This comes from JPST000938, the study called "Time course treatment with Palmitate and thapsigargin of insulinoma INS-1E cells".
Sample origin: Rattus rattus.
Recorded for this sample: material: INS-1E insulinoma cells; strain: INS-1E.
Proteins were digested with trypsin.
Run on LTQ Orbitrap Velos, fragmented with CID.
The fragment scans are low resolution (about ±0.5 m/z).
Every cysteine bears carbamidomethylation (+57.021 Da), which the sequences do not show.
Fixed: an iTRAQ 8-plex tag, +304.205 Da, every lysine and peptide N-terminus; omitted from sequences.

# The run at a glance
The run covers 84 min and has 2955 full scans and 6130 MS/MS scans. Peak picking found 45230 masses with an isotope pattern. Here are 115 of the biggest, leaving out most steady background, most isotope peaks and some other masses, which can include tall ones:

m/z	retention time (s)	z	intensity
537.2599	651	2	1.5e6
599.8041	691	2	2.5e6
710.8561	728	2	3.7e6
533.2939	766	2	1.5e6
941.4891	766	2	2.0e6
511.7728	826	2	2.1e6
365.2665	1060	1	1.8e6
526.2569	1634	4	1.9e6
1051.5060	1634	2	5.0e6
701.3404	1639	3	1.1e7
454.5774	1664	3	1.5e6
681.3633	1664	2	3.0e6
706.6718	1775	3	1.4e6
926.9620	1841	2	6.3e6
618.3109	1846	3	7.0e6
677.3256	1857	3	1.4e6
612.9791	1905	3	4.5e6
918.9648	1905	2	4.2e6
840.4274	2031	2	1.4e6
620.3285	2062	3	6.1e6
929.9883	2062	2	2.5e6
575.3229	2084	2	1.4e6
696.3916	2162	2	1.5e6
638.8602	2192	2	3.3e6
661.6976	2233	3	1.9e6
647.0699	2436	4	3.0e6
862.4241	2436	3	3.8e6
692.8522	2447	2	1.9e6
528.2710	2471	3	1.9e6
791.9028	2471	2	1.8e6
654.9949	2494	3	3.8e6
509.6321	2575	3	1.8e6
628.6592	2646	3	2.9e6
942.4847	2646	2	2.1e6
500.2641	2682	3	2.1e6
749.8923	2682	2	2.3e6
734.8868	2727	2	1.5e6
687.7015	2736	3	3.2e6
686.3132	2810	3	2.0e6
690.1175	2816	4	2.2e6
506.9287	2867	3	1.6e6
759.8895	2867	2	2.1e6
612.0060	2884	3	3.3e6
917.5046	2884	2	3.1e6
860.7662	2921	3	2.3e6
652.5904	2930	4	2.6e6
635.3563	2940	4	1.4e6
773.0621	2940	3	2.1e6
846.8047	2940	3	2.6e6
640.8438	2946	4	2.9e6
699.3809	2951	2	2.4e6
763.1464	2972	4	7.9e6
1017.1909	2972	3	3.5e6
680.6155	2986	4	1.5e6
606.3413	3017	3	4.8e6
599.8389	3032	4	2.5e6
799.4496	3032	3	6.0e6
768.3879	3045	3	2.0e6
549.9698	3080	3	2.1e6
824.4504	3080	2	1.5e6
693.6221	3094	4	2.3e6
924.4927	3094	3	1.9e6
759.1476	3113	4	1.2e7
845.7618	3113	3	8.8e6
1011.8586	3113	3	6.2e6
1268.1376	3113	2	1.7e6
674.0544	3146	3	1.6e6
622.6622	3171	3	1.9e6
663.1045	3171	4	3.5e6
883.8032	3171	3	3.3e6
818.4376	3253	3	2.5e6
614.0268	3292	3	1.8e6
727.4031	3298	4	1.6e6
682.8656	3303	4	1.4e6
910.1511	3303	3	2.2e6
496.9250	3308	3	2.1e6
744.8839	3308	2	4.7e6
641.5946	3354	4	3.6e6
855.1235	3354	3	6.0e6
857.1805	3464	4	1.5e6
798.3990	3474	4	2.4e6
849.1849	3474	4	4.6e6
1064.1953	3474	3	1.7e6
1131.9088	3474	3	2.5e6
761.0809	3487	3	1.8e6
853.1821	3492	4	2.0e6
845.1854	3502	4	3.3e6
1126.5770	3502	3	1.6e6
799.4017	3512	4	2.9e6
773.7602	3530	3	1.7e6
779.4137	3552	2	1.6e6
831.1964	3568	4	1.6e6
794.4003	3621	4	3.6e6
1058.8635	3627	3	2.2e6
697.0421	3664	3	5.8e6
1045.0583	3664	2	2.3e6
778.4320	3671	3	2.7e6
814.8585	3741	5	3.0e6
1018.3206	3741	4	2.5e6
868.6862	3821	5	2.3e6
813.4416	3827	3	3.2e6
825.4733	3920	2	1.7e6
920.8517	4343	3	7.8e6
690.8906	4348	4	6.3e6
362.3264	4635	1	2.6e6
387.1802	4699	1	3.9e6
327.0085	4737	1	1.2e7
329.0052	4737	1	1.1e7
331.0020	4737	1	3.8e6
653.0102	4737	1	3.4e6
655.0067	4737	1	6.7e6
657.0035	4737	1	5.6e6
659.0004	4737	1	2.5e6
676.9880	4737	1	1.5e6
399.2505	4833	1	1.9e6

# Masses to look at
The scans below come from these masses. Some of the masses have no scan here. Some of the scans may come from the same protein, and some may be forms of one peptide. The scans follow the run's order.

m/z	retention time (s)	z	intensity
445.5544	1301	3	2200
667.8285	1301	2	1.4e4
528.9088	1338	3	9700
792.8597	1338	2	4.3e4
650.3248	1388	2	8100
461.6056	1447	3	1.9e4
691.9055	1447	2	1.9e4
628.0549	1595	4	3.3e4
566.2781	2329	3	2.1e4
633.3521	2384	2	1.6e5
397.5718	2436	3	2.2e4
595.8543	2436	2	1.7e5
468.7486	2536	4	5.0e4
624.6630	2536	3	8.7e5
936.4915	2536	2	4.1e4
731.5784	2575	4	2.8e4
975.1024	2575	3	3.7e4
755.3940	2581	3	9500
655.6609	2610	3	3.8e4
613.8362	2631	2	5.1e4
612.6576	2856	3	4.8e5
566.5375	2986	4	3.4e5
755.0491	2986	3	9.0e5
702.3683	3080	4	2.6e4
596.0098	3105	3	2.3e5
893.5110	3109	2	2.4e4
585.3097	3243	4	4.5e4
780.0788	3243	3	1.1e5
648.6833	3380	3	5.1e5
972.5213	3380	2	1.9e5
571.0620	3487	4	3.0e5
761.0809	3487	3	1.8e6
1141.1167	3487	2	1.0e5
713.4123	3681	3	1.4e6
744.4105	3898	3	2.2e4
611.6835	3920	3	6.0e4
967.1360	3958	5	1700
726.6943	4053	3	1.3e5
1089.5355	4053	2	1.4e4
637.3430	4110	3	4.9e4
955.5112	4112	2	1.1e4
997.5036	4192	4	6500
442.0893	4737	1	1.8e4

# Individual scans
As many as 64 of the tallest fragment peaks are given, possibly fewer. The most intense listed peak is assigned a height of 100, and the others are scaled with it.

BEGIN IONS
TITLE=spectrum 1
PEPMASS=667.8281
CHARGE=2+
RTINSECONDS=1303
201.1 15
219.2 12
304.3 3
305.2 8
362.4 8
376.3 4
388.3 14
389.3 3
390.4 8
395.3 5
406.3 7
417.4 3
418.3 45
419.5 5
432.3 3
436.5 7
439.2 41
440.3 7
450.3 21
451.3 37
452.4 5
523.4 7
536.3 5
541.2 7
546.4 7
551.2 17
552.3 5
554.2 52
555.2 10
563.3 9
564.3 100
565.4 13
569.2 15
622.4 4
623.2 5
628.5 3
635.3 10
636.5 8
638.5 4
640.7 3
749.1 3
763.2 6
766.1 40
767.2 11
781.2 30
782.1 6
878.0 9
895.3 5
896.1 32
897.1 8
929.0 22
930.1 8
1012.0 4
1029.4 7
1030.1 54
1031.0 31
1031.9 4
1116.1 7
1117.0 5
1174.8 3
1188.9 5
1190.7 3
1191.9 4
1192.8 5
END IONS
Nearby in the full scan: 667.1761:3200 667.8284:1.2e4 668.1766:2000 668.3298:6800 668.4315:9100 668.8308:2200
Ion assignments:
ion	m/z
y3	439.2
y4	554.2
y6	766.1
y7	929.0
b2	569.2
b4	781.2
b5	896.1
y6-NH3	749.1
b2-H2O	551.2
b4-H2O	763.2
b5-H2O	878.0
a2	541.2
y3 iso1	440.3
b2-H2O iso1	552.3
y4 iso1	555.2
y6 iso1	767.2
b4 iso1	782.1
b5 iso1	897.1
y7 iso1	930.1
Proposed peptide: TYPDDTYR
Match confidence: fairly confident
Other possibilities: n/a
From: Nuclear receptor subfamily 2 group C member 1 (Nr2c1, Q8VIJ4, Rattus norvegicus)

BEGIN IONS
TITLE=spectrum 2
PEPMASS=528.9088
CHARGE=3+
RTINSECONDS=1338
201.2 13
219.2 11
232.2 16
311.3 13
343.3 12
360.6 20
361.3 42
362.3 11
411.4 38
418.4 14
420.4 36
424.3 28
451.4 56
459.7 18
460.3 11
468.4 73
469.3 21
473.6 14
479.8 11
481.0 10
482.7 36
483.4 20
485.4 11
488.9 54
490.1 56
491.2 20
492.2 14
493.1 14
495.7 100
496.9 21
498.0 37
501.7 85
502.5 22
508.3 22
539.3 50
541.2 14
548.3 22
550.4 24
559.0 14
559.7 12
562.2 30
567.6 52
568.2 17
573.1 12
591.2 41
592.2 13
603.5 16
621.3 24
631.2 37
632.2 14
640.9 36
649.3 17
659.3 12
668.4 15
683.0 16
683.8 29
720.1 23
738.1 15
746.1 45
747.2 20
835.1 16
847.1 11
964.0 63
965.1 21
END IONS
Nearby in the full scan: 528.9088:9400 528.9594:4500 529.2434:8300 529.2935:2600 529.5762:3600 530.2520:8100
Ion assignments:
ion	m/z
y2	232.2
y3	361.3
y4	490.1
y5	591.2
y6	738.1
y7++	420.4
y9++	559.0
b2	631.2
b3	746.1
b4	847.1
b5++	498.0
b6++	548.3
b5-H2O++	488.9
b6-H2O++	539.3
b8-H2O++	668.4
y3 iso1	362.3
y4 iso1	491.2
y5 iso1	592.2
b2 iso1	632.2
b3 iso1	747.2
Proposed peptide: YYDTM[Oxidation]TEEGR
Match confidence: confident
Other possibilities: n/a
From: Sodium/potassium/calcium exchanger 2 (Slc24a2, O54701, Rattus norvegicus)

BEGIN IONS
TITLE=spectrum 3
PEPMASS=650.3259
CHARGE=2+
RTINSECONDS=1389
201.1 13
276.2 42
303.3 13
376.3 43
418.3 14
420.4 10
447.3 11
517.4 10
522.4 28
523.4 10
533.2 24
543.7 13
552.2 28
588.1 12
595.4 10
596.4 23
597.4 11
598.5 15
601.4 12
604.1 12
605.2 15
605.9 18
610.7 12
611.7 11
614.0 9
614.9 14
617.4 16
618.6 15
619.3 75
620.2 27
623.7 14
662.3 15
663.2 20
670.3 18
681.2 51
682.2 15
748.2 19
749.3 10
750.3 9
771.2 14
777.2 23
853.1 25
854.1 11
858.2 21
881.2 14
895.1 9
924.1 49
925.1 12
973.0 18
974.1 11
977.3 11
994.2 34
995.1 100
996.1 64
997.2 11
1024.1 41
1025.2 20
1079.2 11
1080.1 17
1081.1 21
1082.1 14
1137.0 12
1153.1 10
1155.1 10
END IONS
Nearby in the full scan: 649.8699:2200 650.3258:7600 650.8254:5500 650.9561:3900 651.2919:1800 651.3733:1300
Ion assignments:
ion	m/z
y2	276.2
y4	552.2
y5	681.2
y7	853.1
y8	924.1
b1	376.3
b2	447.3
b4	619.3
b5	748.2
b7	1024.1
y5-H2O	663.2
b4 iso1	620.2
y5 iso1	682.2
b5 iso1	749.3
y7 iso1	854.1
y8 iso1	925.1
b7 iso1	1025.2
Proposed peptide: AAGDEFETR
Match confidence: confident
Other possibilities: n/a
From: Bcl2-like 2 (Bcl2l2, A0ABK0KYJ0, Rattus norvegicus)

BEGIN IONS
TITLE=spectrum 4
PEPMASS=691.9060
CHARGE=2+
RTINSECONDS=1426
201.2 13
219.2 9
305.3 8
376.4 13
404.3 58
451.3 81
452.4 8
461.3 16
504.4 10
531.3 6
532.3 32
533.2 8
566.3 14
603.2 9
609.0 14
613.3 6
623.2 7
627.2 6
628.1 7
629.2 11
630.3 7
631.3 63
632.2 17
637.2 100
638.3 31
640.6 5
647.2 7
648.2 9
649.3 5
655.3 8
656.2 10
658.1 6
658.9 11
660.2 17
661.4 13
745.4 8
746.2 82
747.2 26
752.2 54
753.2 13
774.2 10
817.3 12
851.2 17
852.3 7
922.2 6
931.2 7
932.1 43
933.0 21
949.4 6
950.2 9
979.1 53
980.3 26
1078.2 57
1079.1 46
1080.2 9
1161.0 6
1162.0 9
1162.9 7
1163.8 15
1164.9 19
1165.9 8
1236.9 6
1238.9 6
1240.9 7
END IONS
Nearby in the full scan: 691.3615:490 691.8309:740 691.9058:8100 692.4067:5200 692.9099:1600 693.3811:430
Ion assignments:
ion	m/z
y1	451.3
y2	566.3
y3	637.2
y4	752.2
y5	851.2
y6	922.2
y7	979.1
b1	404.3
b2	461.3
b3	532.3
b4	631.3
b5	746.2
b6	817.3
b4-H2O	613.3
a3	504.4
a1 or y4++	376.4
y1 iso1	452.4
b3 iso1	533.2
b4 iso1	632.2
y3 iso1	638.3
b5 iso1	747.2
y4 iso1	753.2
y5 iso1	852.3
y7 iso1	980.3
Proposed peptide: VGAVN[Deamidated]ADK
Match confidence: fairly confident
Other possibilities: n/a
From: Protein disulfide-isomerase A6 (Pdia6, Q63081, Rattus norvegicus)

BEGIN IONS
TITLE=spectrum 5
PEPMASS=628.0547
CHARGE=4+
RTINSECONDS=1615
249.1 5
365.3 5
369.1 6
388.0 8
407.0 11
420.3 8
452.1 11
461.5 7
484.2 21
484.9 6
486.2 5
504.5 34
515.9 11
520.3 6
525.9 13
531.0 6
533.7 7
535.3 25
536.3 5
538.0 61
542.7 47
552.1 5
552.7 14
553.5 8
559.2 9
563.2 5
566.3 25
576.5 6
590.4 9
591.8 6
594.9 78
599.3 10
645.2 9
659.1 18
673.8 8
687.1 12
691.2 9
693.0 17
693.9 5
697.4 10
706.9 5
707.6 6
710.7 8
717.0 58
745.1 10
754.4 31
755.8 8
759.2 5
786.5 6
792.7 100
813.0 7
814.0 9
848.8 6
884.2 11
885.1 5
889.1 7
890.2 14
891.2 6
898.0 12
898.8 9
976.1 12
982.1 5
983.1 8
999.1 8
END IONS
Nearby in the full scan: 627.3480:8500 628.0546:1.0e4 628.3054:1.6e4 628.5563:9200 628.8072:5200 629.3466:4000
Ion assignments:
ion	m/z
y2	249.1
y16+++	659.1
b1	420.3
b2	535.3
b4++	552.7
b8++	755.8
b9+++	542.7
b12+++	645.2
b15+++	717.0
b16+++	754.4
b17+++	792.7
y6-H2O	559.2
b2 iso1	536.3
Proposed peptide: DDKHGGYEN[Deamidated]AVHSGALDD
Match confidence: leaning
Other possibilities: n/a
From: T-complex protein 1 subunit alpha (Tcp1, P28480, Rattus norvegicus), if the peptide is right

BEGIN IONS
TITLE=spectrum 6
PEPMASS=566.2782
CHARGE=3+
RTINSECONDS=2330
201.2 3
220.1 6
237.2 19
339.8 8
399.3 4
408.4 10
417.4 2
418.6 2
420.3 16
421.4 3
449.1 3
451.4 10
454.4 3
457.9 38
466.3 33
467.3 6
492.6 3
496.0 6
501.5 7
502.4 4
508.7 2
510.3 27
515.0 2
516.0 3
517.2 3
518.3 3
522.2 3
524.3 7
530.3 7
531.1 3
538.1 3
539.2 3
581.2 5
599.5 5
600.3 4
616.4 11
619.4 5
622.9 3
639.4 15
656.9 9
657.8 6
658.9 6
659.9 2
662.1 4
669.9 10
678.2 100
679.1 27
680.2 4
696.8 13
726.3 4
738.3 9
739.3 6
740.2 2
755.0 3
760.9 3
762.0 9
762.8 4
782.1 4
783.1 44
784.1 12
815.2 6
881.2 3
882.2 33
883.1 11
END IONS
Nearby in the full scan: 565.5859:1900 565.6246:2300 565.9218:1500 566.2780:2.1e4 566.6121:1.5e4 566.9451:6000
Ion assignments:
ion	m/z
y4	466.3
y5	581.2
y6	678.2
y7	815.2
y7++	408.4
y8++	457.9
y11++	639.4
b1	420.3
b4	783.1
b5	882.2
b6++	510.3
b8++	616.4
b10++	726.3
b11++	762.0
b1 iso1	421.4
y4 iso1	467.3
y6 iso1	679.1
b4 iso1	784.1
b5 iso1	883.1
Proposed peptide: N[Deamidated]FTDVHPDYGAR
Match confidence: confident
Other possibilities: n/a
From: Catalase (Cat, P04762, Rattus norvegicus)

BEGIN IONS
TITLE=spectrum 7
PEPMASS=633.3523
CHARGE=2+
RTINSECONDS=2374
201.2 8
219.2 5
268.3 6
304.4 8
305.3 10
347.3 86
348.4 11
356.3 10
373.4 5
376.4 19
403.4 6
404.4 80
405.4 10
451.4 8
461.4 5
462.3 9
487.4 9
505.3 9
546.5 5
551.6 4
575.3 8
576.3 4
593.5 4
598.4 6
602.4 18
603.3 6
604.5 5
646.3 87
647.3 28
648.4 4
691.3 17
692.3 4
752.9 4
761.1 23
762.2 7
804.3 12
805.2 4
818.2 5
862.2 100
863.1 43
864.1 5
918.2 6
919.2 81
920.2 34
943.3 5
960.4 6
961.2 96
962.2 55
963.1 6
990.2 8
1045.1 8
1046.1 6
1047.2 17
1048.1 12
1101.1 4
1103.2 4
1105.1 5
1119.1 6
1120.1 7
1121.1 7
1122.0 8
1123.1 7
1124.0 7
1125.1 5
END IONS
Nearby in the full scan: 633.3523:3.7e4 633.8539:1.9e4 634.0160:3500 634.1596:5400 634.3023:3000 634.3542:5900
Ion assignments:
ion	m/z
y3	347.3
y4	462.3
y5	575.3
y6	646.3
y7	761.1
y8	862.2
b1	404.4
b2	505.3
b4	691.3
b5	804.3
b6	919.2
b2-H2O	487.4
b3-H2O	602.4
a1	376.4
b1 iso1	405.4
y5 iso1	576.3
b3-H2O iso1	603.3
y6 iso1	647.3
b4 iso1	692.3
y7 iso1	762.2
b5 iso1	805.2
y8 iso1	863.1
b6 iso1	920.2
Proposed peptide: VTDALN[Deamidated]ATR
Match confidence: confident
Other possibilities: n/a
From: 60 kDa heat shock protein, mitochondrial (Hspd1, P63039, Rattus norvegicus)

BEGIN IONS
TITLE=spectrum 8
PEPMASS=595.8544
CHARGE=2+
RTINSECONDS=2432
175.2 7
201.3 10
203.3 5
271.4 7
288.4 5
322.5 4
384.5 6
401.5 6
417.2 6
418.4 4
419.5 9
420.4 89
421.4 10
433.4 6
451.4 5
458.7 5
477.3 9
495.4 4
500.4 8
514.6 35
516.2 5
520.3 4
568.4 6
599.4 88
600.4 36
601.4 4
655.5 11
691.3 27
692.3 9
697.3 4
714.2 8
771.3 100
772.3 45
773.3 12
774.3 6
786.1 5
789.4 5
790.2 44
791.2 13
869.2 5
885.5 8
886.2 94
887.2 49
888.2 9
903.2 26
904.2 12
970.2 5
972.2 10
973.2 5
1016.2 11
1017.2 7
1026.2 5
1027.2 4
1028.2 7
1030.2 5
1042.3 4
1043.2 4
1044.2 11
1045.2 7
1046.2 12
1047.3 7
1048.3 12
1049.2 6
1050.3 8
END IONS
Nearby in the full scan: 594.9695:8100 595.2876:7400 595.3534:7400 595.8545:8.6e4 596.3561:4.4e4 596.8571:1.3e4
Ion assignments:
ion	m/z
y1	175.2
y5	599.4
y6	714.2
y7	771.3
b1	420.4
b2	477.3
b4	691.3
b5	790.2
b6	903.2
y6-NH3	697.3
b6-H2O	885.5
b1 iso1	421.4
y5 iso1	600.4
b4 iso1	692.3
y7 iso1	772.3
b5 iso1	791.2
b6 iso1	904.2
Proposed peptide: DGDVVILR
Match confidence: confident
Other possibilities: n/a
From: DNA damage inducible 1 homolog 2 (Ddi2, A0A8I5Y0Y2, Rattus norvegicus)

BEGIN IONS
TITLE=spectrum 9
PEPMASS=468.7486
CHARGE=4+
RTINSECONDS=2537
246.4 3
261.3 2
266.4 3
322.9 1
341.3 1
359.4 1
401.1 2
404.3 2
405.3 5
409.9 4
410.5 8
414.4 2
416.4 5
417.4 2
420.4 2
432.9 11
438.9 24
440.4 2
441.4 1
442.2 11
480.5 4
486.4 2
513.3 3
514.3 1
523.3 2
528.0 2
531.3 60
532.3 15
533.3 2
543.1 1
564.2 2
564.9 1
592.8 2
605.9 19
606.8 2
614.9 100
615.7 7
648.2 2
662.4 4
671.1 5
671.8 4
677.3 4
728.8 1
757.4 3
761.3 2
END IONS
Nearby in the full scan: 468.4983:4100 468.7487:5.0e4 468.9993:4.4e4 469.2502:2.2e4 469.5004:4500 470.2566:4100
Ion assignments:
ion	m/z
y2	246.4
y4	416.4
y5	531.3
y5++	266.4
b1	420.4
b8++	614.9
b11++	757.4
y5-H2O	513.3
b8-H2O++	605.9
y4 iso1	417.4
y5-H2O iso1	514.3
y5 iso1	532.3
Proposed peptide: DLDVHENTIDGLAR
Match confidence: confident
Other possibilities: n/a
From: Kunitz-type protease inhibitor 2 (Spint2, Q6P796, Rattus norvegicus)

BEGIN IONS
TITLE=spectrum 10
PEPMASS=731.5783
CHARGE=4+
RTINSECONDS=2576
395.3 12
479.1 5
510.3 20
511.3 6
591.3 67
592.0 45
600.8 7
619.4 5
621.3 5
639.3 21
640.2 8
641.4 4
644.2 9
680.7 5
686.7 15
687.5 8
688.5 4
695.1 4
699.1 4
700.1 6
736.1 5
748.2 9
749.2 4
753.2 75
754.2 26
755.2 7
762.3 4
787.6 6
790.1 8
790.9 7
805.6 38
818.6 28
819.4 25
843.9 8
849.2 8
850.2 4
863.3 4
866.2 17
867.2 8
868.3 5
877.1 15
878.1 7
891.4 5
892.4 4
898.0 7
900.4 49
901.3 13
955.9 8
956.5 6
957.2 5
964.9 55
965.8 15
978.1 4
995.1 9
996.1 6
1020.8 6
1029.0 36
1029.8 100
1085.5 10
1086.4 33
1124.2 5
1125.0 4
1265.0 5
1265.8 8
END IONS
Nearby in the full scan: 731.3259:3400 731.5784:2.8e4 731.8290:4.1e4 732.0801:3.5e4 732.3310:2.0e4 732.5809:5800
Ion assignments:
ion	m/z
y3	395.3
y4	510.3
y5	639.3
y6	753.2
y7	866.2
y8	995.1
y10++	644.2
b5	956.5
b7++	591.3
b12++	818.6
b13++	900.4
b14++	964.9
b15++	1029.8
b16++	1086.4
b19++	1265.0
y4 iso1	511.3
y5 iso1	640.2
y6 iso1	754.2
y7 iso1	867.2
y8 iso1	996.1
Proposed peptide: YTSHYPQPGEDGYEEINEDYGR
Match confidence: confident
Other possibilities: n/a
From: Solute carrier family 35 member G2 (Slc35g2, Q5M7A3, Rattus norvegicus)

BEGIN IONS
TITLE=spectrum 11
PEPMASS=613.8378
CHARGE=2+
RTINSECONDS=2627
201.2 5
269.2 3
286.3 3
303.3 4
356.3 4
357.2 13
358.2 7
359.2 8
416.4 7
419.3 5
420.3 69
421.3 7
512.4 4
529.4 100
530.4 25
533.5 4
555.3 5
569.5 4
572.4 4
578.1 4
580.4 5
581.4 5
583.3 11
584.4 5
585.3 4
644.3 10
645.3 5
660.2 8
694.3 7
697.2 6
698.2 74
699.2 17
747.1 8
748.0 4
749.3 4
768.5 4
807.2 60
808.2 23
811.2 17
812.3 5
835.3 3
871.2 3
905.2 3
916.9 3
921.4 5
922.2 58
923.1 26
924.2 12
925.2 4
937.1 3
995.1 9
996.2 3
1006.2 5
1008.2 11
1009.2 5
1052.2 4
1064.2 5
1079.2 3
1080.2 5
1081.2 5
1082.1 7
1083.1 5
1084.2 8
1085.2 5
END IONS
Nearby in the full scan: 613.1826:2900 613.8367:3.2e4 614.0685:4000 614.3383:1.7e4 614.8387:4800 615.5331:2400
Ion assignments:
ion	m/z
y3	303.3
y5	529.4
y6	644.3
y7	807.2
b1	420.3
b2	583.3
b3	698.2
b4	811.2
a2	555.3
b1 iso1	421.3
y5 iso1	530.4
b2 iso1	584.4
y6 iso1	645.3
b3 iso1	699.2
y7 iso1	808.2
b4 iso1	812.3
Proposed peptide: DYDILAGR
Match confidence: confident
Other possibilities: n/a
From: Teneurin transmembrane protein 3 (Tenm3, A0ABK0M886, Rattus norvegicus)

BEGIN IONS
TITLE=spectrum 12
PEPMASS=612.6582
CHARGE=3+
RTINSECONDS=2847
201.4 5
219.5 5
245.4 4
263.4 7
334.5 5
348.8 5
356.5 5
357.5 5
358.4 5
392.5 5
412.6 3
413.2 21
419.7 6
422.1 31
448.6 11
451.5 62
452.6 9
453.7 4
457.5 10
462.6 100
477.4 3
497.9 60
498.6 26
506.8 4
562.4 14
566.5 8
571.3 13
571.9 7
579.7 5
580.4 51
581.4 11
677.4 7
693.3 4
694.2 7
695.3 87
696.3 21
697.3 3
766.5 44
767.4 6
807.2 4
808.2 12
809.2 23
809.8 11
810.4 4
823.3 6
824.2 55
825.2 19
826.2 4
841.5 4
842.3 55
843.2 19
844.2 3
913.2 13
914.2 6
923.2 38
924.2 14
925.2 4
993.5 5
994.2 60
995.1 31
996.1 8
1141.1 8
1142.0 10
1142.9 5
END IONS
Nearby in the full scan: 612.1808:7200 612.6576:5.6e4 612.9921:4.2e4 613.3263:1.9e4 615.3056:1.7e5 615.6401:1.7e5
Ion assignments:
ion	m/z
y1	451.5
y2	580.4
y4	842.3
y5	913.2
y5++	457.5
y6++	506.8
b4	824.2
b5	923.2
b5++	462.6
b6	994.2
b6++	497.9
b9++	693.3
b4-NH3	807.2
y5-NH3++ or y5-H2O++	448.6
y7++ or b7++	571.3
y3 or b3	695.3
y1 iso1	452.6
y2 iso1	581.4
b4 iso1	825.2
y4 iso1	843.2
y5 iso1	914.2
b5 iso1	924.2
b6 iso1	995.1
Proposed peptide: NFEEVAFDEK
Match confidence: confident
Other possibilities: n/a
From: Protein disulfide-isomerase (P4hb, P04785, Rattus norvegicus)

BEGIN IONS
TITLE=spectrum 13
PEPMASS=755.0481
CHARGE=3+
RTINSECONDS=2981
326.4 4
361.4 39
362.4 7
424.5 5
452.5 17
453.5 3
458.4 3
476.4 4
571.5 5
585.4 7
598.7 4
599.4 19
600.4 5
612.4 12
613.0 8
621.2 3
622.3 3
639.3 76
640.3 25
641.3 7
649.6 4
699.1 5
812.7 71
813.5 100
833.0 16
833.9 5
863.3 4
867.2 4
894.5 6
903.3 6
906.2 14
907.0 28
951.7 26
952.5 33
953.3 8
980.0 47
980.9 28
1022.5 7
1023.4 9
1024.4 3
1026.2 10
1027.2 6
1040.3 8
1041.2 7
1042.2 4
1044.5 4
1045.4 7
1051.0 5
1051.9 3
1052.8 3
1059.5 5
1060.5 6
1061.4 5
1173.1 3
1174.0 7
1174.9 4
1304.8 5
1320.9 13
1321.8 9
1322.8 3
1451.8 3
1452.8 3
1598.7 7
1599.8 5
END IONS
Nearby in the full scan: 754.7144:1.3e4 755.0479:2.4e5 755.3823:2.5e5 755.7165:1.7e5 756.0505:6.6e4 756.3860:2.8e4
Ion assignments:
ion	m/z
y3	361.4
y4	476.4
y5	639.3
y10++	612.4
y15++	833.0
y16++	906.2
b1	452.5
b2	599.4
b9++	649.6
b10++	699.1
b12++	812.7
b13++	894.5
b14++	952.5
b15++	980.0
y4-H2O	458.4
y5-NH3	622.3
b7-H2O	1022.5
a2	571.5
y3 iso1	362.4
b1 iso1	453.5
b2 iso1	600.4
y5 iso1	640.3
Proposed peptide: FFPASADRTVIDYN[Deamidated]GER
Match confidence: fairly confident
Other possibilities: n/a
From: Protein disulfide-isomerase (P4hb, P04785, Rattus norvegicus)

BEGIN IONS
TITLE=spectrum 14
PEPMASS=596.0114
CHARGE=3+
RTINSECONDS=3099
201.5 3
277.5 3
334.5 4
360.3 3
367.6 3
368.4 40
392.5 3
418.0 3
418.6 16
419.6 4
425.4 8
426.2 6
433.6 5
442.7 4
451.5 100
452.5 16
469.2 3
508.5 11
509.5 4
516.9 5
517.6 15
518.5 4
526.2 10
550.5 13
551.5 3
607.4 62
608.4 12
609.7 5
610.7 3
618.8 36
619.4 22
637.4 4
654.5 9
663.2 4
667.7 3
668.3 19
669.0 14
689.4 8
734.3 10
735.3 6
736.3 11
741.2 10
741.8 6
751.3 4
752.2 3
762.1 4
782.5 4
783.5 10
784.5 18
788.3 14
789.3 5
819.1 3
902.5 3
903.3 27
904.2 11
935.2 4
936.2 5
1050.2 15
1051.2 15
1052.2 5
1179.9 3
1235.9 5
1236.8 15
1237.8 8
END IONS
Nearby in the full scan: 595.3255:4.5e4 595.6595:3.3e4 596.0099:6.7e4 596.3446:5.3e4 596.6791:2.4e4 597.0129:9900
Ion assignments:
ion	m/z
y1	451.5
y2	550.5
y3	607.4
y4	736.3
b4	689.4
b5	788.3
b7++	526.2
b9	1236.8
b9++	618.8
b10++	668.3
b7-H2O++	516.9
y2 iso1	551.5
y3 iso1	608.4
b5 iso1	789.3
b9 iso1	1237.8
Proposed peptide: LVGDVDFEGVK
Match confidence: confident
Other possibilities: n/a
From: methenyltetrahydrofolate cyclohydrolase (Mthfd2, A0A8I6GID3, Rattus norvegicus)

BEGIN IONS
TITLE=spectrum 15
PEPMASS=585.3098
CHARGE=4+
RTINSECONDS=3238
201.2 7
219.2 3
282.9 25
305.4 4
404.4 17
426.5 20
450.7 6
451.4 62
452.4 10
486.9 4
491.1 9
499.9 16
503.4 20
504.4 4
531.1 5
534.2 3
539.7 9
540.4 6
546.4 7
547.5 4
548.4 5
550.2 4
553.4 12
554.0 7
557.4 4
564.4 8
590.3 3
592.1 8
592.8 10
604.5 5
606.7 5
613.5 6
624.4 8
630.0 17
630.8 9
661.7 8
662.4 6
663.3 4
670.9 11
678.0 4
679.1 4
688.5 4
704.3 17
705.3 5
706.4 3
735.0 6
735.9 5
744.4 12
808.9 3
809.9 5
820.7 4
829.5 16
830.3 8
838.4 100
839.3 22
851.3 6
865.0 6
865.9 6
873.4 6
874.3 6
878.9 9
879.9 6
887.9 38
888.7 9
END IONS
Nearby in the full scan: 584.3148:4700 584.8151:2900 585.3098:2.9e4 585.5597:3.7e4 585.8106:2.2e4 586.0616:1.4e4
Ion assignments:
ion	m/z
y1	451.4
y2	564.4
y2++	282.9
y7++	539.7
y8++	613.5
y9++	670.9
b1	404.4
b2	503.4
b4	704.3
b5++	426.5
b6++	499.9
b12++	838.4
b13++	887.9
b12-H2O++	829.5
b13-H2O++	878.9
y1 iso1	452.4
b2 iso1	504.4
b4 iso1	705.3
Proposed peptide: VVSNFM[Oxidation]DFDENGVLK
Match confidence: confident
Other possibilities: n/a
From: 5'-nucleotidase (Nt5c3a, A6K122, Rattus norvegicus)

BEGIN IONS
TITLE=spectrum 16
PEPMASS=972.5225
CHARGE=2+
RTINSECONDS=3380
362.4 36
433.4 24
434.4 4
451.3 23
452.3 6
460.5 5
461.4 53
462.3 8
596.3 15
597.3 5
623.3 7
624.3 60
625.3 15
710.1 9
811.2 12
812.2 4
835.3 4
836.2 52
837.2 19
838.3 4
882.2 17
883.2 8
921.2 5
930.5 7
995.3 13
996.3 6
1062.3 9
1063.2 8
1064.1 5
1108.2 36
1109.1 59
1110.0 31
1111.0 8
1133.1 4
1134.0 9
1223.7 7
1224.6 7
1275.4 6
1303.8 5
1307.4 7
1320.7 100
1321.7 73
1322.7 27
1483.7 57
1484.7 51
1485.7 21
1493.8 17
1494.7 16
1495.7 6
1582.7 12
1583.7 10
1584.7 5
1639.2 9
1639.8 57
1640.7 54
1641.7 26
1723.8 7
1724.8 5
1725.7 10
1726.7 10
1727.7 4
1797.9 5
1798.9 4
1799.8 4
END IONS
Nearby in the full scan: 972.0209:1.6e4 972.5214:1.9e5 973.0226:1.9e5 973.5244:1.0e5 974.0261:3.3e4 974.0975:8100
Ion assignments:
ion	m/z
y3	451.3
y5	623.3
y6	710.1
y7	811.2
y8	882.2
y9	995.3
y11	1223.7
y12	1320.7
y13	1483.7
y14	1582.7
b1	362.4
b2	461.4
b3	624.3
b5	836.2
b12	1493.8
a3	596.3
a2 or y3-H2O	433.4
y3 iso1	452.3
b2 iso1	462.3
b3 iso1	625.3
y7 iso1	812.2
b5 iso1	837.2
y8 iso1	883.2
y9 iso1	996.3
y11 iso1	1224.6
y13 iso1	1484.7
b12 iso1	1494.7
y14 iso1	1583.7
Proposed peptide: GVYPDLLATSGDYLR
Match confidence: confident
Other possibilities: n/a
From: DDB1- and CUL4-associated factor 7 (Dcaf7, A6HJZ8, Rattus norvegicus)

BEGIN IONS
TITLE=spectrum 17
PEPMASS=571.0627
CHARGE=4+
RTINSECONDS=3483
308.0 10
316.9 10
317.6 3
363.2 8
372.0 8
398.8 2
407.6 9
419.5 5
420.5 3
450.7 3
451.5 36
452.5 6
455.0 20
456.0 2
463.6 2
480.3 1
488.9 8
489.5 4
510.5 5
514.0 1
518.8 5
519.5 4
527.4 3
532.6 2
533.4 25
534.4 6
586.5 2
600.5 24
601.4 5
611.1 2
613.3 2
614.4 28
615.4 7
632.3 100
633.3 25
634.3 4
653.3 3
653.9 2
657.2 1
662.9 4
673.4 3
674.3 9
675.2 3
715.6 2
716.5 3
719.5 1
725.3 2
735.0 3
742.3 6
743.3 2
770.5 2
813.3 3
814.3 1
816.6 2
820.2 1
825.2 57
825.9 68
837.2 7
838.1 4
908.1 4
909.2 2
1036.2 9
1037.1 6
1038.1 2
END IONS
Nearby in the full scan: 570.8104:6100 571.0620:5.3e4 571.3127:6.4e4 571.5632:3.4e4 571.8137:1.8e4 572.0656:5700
Ion assignments:
ion	m/z
y1	451.5
y2	614.4
y2++	308.0
y3	742.3
y3++	372.0
y4++	407.6
y8++	662.9
y11++	825.9
b2	533.4
b3	632.3
b3++	316.9
b10++	735.0
b11++	770.5
y1 iso1	452.5
b2 iso1	534.4
y2 iso1	615.4
b3 iso1	633.3
y3 iso1	743.3
Proposed peptide: DLVPDLSNFYAQYK
Match confidence: confident
Other possibilities: n/a
From: Succinate dehydrogenase [ubiquinone] iron-sulfur subunit, mitochondrial (Sdhb, P21913, Rattus norvegicus)

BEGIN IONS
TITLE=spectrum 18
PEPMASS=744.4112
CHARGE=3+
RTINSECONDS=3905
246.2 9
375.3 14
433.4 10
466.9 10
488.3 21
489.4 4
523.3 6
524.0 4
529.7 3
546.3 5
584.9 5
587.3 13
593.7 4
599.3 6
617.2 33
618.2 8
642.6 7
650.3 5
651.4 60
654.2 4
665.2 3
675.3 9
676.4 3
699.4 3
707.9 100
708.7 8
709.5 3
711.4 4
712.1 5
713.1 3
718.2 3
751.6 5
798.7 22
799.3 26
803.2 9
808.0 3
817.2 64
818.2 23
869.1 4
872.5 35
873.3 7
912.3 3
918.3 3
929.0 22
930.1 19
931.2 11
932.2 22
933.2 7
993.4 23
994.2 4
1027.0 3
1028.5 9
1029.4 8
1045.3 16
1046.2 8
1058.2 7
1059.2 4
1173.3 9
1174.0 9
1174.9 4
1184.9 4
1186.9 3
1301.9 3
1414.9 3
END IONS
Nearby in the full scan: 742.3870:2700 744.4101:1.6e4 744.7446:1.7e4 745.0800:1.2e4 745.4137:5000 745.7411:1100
Ion assignments:
ion	m/z
y2	246.2
y3	375.3
y4	488.3
y5	617.2
y7	817.2
y9++	529.7
y10++	593.7
y11++	650.3
b1	433.4
b2	546.3
b3	675.3
b4	803.2
b5	932.2
b5++	466.9
b6	1045.3
b7	1173.3
b7++	587.3
b8++	651.4
b9++	707.9
b10++	751.6
b11++	808.0
b12++	872.5
b13++	929.0
b14++	993.4
y5-H2O	599.3
b6-NH3	1028.5
y7-H2O or b11-H2O++	799.3
y4 iso1	489.4
y5 iso1	618.2
b3 iso1	676.4
y7 iso1	818.2
b5 iso1	933.2
b6 iso1	1046.2
Proposed peptide: QLEQELQQLSLELEAR
Match confidence: confident
Other possibilities: n/a
From: Leucine zipper putative tumor suppressor 2 (Lzts2, Q3LUD4, Rattus norvegicus)

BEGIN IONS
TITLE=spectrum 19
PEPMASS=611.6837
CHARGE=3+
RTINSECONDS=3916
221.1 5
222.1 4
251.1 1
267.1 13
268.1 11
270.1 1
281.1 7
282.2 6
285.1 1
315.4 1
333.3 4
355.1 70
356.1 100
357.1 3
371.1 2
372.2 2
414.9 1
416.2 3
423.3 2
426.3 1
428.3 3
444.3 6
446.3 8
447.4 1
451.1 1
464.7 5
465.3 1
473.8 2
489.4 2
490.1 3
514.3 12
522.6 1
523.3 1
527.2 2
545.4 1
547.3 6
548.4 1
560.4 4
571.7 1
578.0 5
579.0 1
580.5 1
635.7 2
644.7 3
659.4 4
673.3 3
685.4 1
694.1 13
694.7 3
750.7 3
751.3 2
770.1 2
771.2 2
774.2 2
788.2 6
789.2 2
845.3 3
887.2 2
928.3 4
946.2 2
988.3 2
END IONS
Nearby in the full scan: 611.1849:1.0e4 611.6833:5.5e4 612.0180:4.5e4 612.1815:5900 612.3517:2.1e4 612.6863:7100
Ion assignments:
ion	m/z
y3	333.3
y4	446.3
y6	673.3
y8++	444.3
b2	489.4
b3	560.4
b4	659.4
b11++	694.1
y4-H2O	428.3
b8-H2O++	514.3
y4 iso1	447.4
Proposed peptide: LAAVDATVN[Deamidated]QVLASR
Match confidence: leaning
Other possibilities: LAAVDATVNQ[Deamidated]VLASR [doubtful]
From: Protein disulfide-isomerase A6 (Pdia6, Q63081, Rattus norvegicus)

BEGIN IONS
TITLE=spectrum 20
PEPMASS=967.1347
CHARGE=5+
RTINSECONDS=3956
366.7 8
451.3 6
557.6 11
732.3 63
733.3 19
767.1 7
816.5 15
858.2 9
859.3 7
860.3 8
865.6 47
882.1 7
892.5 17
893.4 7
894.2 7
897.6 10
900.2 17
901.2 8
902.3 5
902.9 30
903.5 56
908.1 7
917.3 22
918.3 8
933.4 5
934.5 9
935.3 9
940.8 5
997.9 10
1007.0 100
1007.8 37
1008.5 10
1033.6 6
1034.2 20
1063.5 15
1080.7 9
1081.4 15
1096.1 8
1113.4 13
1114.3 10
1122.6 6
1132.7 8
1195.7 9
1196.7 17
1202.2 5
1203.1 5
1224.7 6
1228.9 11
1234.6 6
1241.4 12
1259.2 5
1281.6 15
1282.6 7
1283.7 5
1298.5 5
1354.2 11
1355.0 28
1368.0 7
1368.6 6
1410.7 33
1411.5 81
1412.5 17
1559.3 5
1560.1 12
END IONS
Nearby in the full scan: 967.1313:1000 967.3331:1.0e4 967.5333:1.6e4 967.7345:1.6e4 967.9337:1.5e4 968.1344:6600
Ion assignments:
ion	m/z
y1	451.3
y4	732.3
y4++	366.7
y5	860.3
y6	917.3
y8	1113.4
y18++	1063.5
b11++	892.5
b14++	1081.4
b16++	1195.7
b19++	1354.2
b20++	1410.7
b23++	1559.3
y4 iso1	733.3
y6 iso1	918.3
y8 iso1	1114.3
Proposed peptide: EAVGIYISTLKTEFTQGM[Oxidation]ILPTVNGESVDPVGQPALK
Match confidence: fairly confident
Other possibilities: n/a
From: Activator of 90 kDa heat shock protein ATPase homolog 1 (Ahsa1, M0R811, Rattus norvegicus)

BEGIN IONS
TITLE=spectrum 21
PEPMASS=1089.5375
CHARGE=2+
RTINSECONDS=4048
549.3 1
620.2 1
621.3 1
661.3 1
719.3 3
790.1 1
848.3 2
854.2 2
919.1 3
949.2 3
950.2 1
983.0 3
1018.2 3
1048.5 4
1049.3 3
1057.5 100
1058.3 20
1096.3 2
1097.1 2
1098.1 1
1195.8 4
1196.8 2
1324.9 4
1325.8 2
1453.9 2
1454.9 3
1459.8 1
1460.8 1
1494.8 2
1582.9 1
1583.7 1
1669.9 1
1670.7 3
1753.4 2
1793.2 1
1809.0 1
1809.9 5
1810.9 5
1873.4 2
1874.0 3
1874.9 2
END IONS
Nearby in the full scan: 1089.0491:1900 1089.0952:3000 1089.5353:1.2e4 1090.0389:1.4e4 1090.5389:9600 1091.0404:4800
Ion assignments:
ion	m/z
y5	620.2
y6	719.3
y8	949.2
b5	854.2
y8 iso1	950.2
Proposed peptide: GM[Oxidation]SEEEVFTEVANLFR
Match confidence: fairly confident
Other possibilities: n/a
From: SIN3 transcription regulator family member B (Sin3b, A0ABK0LBX2, Rattus norvegicus)

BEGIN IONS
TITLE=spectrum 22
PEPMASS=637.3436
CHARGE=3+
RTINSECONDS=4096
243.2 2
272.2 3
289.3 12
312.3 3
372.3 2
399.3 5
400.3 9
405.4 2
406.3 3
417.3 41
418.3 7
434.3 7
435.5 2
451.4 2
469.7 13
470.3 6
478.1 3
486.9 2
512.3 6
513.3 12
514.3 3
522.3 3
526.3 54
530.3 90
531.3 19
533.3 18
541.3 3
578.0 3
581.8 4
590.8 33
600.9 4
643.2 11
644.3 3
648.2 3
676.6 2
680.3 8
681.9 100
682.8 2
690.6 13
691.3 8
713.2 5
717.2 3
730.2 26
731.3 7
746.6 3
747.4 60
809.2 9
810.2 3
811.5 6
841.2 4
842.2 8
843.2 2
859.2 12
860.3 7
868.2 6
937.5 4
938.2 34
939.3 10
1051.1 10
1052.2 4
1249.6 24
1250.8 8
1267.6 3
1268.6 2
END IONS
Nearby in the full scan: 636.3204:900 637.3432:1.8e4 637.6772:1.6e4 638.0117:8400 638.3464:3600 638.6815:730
Ion assignments:
ion	m/z
y2	289.3
y3	417.3
y4	530.3
y5	643.2
y6	730.2
y7	859.2
y8++	486.9
b2	533.3
b3	680.3
b4	809.2
b5	938.2
b5++	469.7
b6++	526.3
b7++	590.8
b8	1267.6
b9++	690.6
b10++	747.4
b11++	811.5
b12++	868.2
y4-NH3	513.3
b7-H2O++	581.8
b8-H2O	1249.6
b9-H2O++	681.9
y3 iso1	418.3
y4-NH3 iso1	514.3
y4 iso1	531.3
y5 iso1	644.3
y6 iso1	731.3
b4 iso1	810.2
y7 iso1	860.3
b5 iso1	939.3
b8-H2O iso1	1250.8
b8 iso1	1268.6
Proposed peptide: EVFEEIESILQNR
Match confidence: confident
Other possibilities: n/a
From: Secernin 3 (Scrn3, A0A0G2K189, Rattus norvegicus)

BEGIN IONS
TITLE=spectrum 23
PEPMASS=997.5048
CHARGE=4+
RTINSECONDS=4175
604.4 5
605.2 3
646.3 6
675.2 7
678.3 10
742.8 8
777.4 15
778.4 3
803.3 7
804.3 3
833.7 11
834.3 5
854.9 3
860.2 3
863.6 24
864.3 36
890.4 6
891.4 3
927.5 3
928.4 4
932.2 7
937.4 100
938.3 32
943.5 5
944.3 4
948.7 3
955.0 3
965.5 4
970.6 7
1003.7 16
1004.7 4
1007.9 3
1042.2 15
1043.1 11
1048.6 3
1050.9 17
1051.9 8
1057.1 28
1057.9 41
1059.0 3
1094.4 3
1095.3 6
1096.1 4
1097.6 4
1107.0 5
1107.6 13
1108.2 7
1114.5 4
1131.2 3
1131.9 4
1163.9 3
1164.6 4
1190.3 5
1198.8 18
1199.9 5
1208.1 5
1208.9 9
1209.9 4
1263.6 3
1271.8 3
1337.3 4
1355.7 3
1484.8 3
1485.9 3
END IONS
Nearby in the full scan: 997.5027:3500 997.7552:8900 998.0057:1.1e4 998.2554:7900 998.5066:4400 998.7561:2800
Ion assignments:
ion	m/z
y5	646.3
y14++	864.3
y15++	937.4
y17++	1050.9
y18++	1107.6
b4	675.2
b5	803.3
b6	932.2
b7	1095.3
b15++	1057.9
y17-H2O++ or y17-NH3++	1042.2
b5 iso1	804.3
b7 iso1	1096.1
Proposed peptide: DALAQEYLM[Dioxidation]ECIIQVFPDEFHLQTLNPFLR
Match confidence: tentative
Other possibilities: n/a
From: Vacuolar protein sorting-associated protein 35 (Vps35, A0A8I6AI89, Rattus norvegicus), if the peptide is right

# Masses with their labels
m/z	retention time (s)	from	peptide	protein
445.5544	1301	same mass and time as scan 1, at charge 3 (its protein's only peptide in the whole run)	TYPDDTYR	Nr2c1 (rests on one peptide)
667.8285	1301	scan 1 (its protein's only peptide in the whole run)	TYPDDTYR	Nr2c1 (rests on one peptide)
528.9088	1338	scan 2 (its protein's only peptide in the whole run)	YYDTM[Oxidation]TEEGR	Slc24a2 (rests on one peptide)
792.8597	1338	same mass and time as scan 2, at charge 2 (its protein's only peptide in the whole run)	YYDTM[Oxidation]TEEGR	Slc24a2 (rests on one peptide)
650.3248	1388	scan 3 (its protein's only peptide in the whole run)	AAGDEFETR	Bcl2l2 (rests on one peptide)
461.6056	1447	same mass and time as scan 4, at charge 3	VGAVN[Deamidated]ADK	Pdia6
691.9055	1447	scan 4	VGAVN[Deamidated]ADK	Pdia6
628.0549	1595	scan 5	DDKHGGYEN[Deamidated]AVHSGALDD (uncertain)	Tcp1, if the peptide is right
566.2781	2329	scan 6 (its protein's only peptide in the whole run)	N[Deamidated]FTDVHPDYGAR	Cat (rests on one peptide)
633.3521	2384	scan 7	VTDALN[Deamidated]ATR	Hspd1
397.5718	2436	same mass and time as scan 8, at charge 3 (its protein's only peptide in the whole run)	DGDVVILR	Ddi2 (rests on one peptide)
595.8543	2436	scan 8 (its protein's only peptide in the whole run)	DGDVVILR	Ddi2 (rests on one peptide)
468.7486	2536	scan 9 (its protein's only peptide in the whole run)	DLDVHENTIDGLAR	Spint2 (rests on one peptide)
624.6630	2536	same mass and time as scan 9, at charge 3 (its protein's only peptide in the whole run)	DLDVHENTIDGLAR	Spint2 (rests on one peptide)
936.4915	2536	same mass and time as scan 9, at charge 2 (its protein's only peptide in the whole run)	DLDVHENTIDGLAR	Spint2 (rests on one peptide)
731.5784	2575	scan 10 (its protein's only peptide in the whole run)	YTSHYPQPGEDGYEEINEDYGR	Slc35g2 (rests on one peptide)
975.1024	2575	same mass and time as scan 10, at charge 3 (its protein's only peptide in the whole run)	YTSHYPQPGEDGYEEINEDYGR	Slc35g2 (rests on one peptide)
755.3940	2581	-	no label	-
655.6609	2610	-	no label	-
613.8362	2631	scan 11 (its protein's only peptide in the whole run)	DYDILAGR	Tenm3 (rests on one peptide)
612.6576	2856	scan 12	NFEEVAFDEK	P4hb
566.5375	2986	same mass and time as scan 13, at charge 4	FFPASADRTVIDYN[Deamidated]GER	P4hb
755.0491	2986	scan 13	FFPASADRTVIDYN[Deamidated]GER	P4hb
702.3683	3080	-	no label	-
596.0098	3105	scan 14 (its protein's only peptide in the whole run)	LVGDVDFEGVK	Mthfd2 (rests on one peptide)
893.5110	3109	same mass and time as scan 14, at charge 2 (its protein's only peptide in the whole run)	LVGDVDFEGVK	Mthfd2 (rests on one peptide)
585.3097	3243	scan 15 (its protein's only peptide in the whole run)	VVSNFM[Oxidation]DFDENGVLK	Nt5c3a (rests on one peptide)
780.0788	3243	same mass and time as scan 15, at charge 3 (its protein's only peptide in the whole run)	VVSNFM[Oxidation]DFDENGVLK	Nt5c3a (rests on one peptide)
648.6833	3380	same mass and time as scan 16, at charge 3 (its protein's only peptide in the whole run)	GVYPDLLATSGDYLR	Dcaf7 (rests on one peptide)
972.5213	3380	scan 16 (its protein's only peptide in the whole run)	GVYPDLLATSGDYLR	Dcaf7 (rests on one peptide)
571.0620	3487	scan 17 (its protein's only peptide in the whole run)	DLVPDLSNFYAQYK	Sdhb (rests on one peptide)
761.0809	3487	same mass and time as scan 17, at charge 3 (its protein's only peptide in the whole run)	DLVPDLSNFYAQYK	Sdhb (rests on one peptide)
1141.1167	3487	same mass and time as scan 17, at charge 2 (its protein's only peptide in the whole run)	DLVPDLSNFYAQYK	Sdhb (rests on one peptide)
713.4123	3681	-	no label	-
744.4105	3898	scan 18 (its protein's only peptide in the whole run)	QLEQELQQLSLELEAR	Lzts2 (rests on one peptide)
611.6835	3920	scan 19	LAAVDATVN[Deamidated]QVLASR (site uncertain)	Pdia6
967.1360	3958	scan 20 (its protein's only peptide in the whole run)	EAVGIYISTLKTEFTQGM[Oxidation]ILPTVNGESVDPVGQPALK	Ahsa1 (rests on one peptide)
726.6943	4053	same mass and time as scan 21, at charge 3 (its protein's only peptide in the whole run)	GM[Oxidation]SEEEVFTEVANLFR	Sin3b (rests on one peptide)
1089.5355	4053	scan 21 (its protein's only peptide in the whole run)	GM[Oxidation]SEEEVFTEVANLFR	Sin3b (rests on one peptide)
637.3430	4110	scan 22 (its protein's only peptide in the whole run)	EVFEEIESILQNR	Scrn3 (rests on one peptide)
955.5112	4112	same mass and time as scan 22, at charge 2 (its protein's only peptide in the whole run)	EVFEEIESILQNR	Scrn3 (rests on one peptide)
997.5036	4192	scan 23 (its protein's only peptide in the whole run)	DALAQEYLM[Dioxidation]ECIIQVFPDEFHLQTLNPFLR (only a guess)	Vps35, if the peptide is right (rests on one peptide)
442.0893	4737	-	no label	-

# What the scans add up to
- Scans 4 and 19: 2 peptides of Protein disulfide-isomerase A6 (Pdia6, Q63081, Rattus norvegicus). These scans cover residues 78-85 and 217-231 of its 440 residues.
- Scans 12 and 13: 2 peptides of Protein disulfide-isomerase (P4hb, P04785, Rattus norvegicus). These scans cover residues 378-387 and 447-463 of its 509 residues.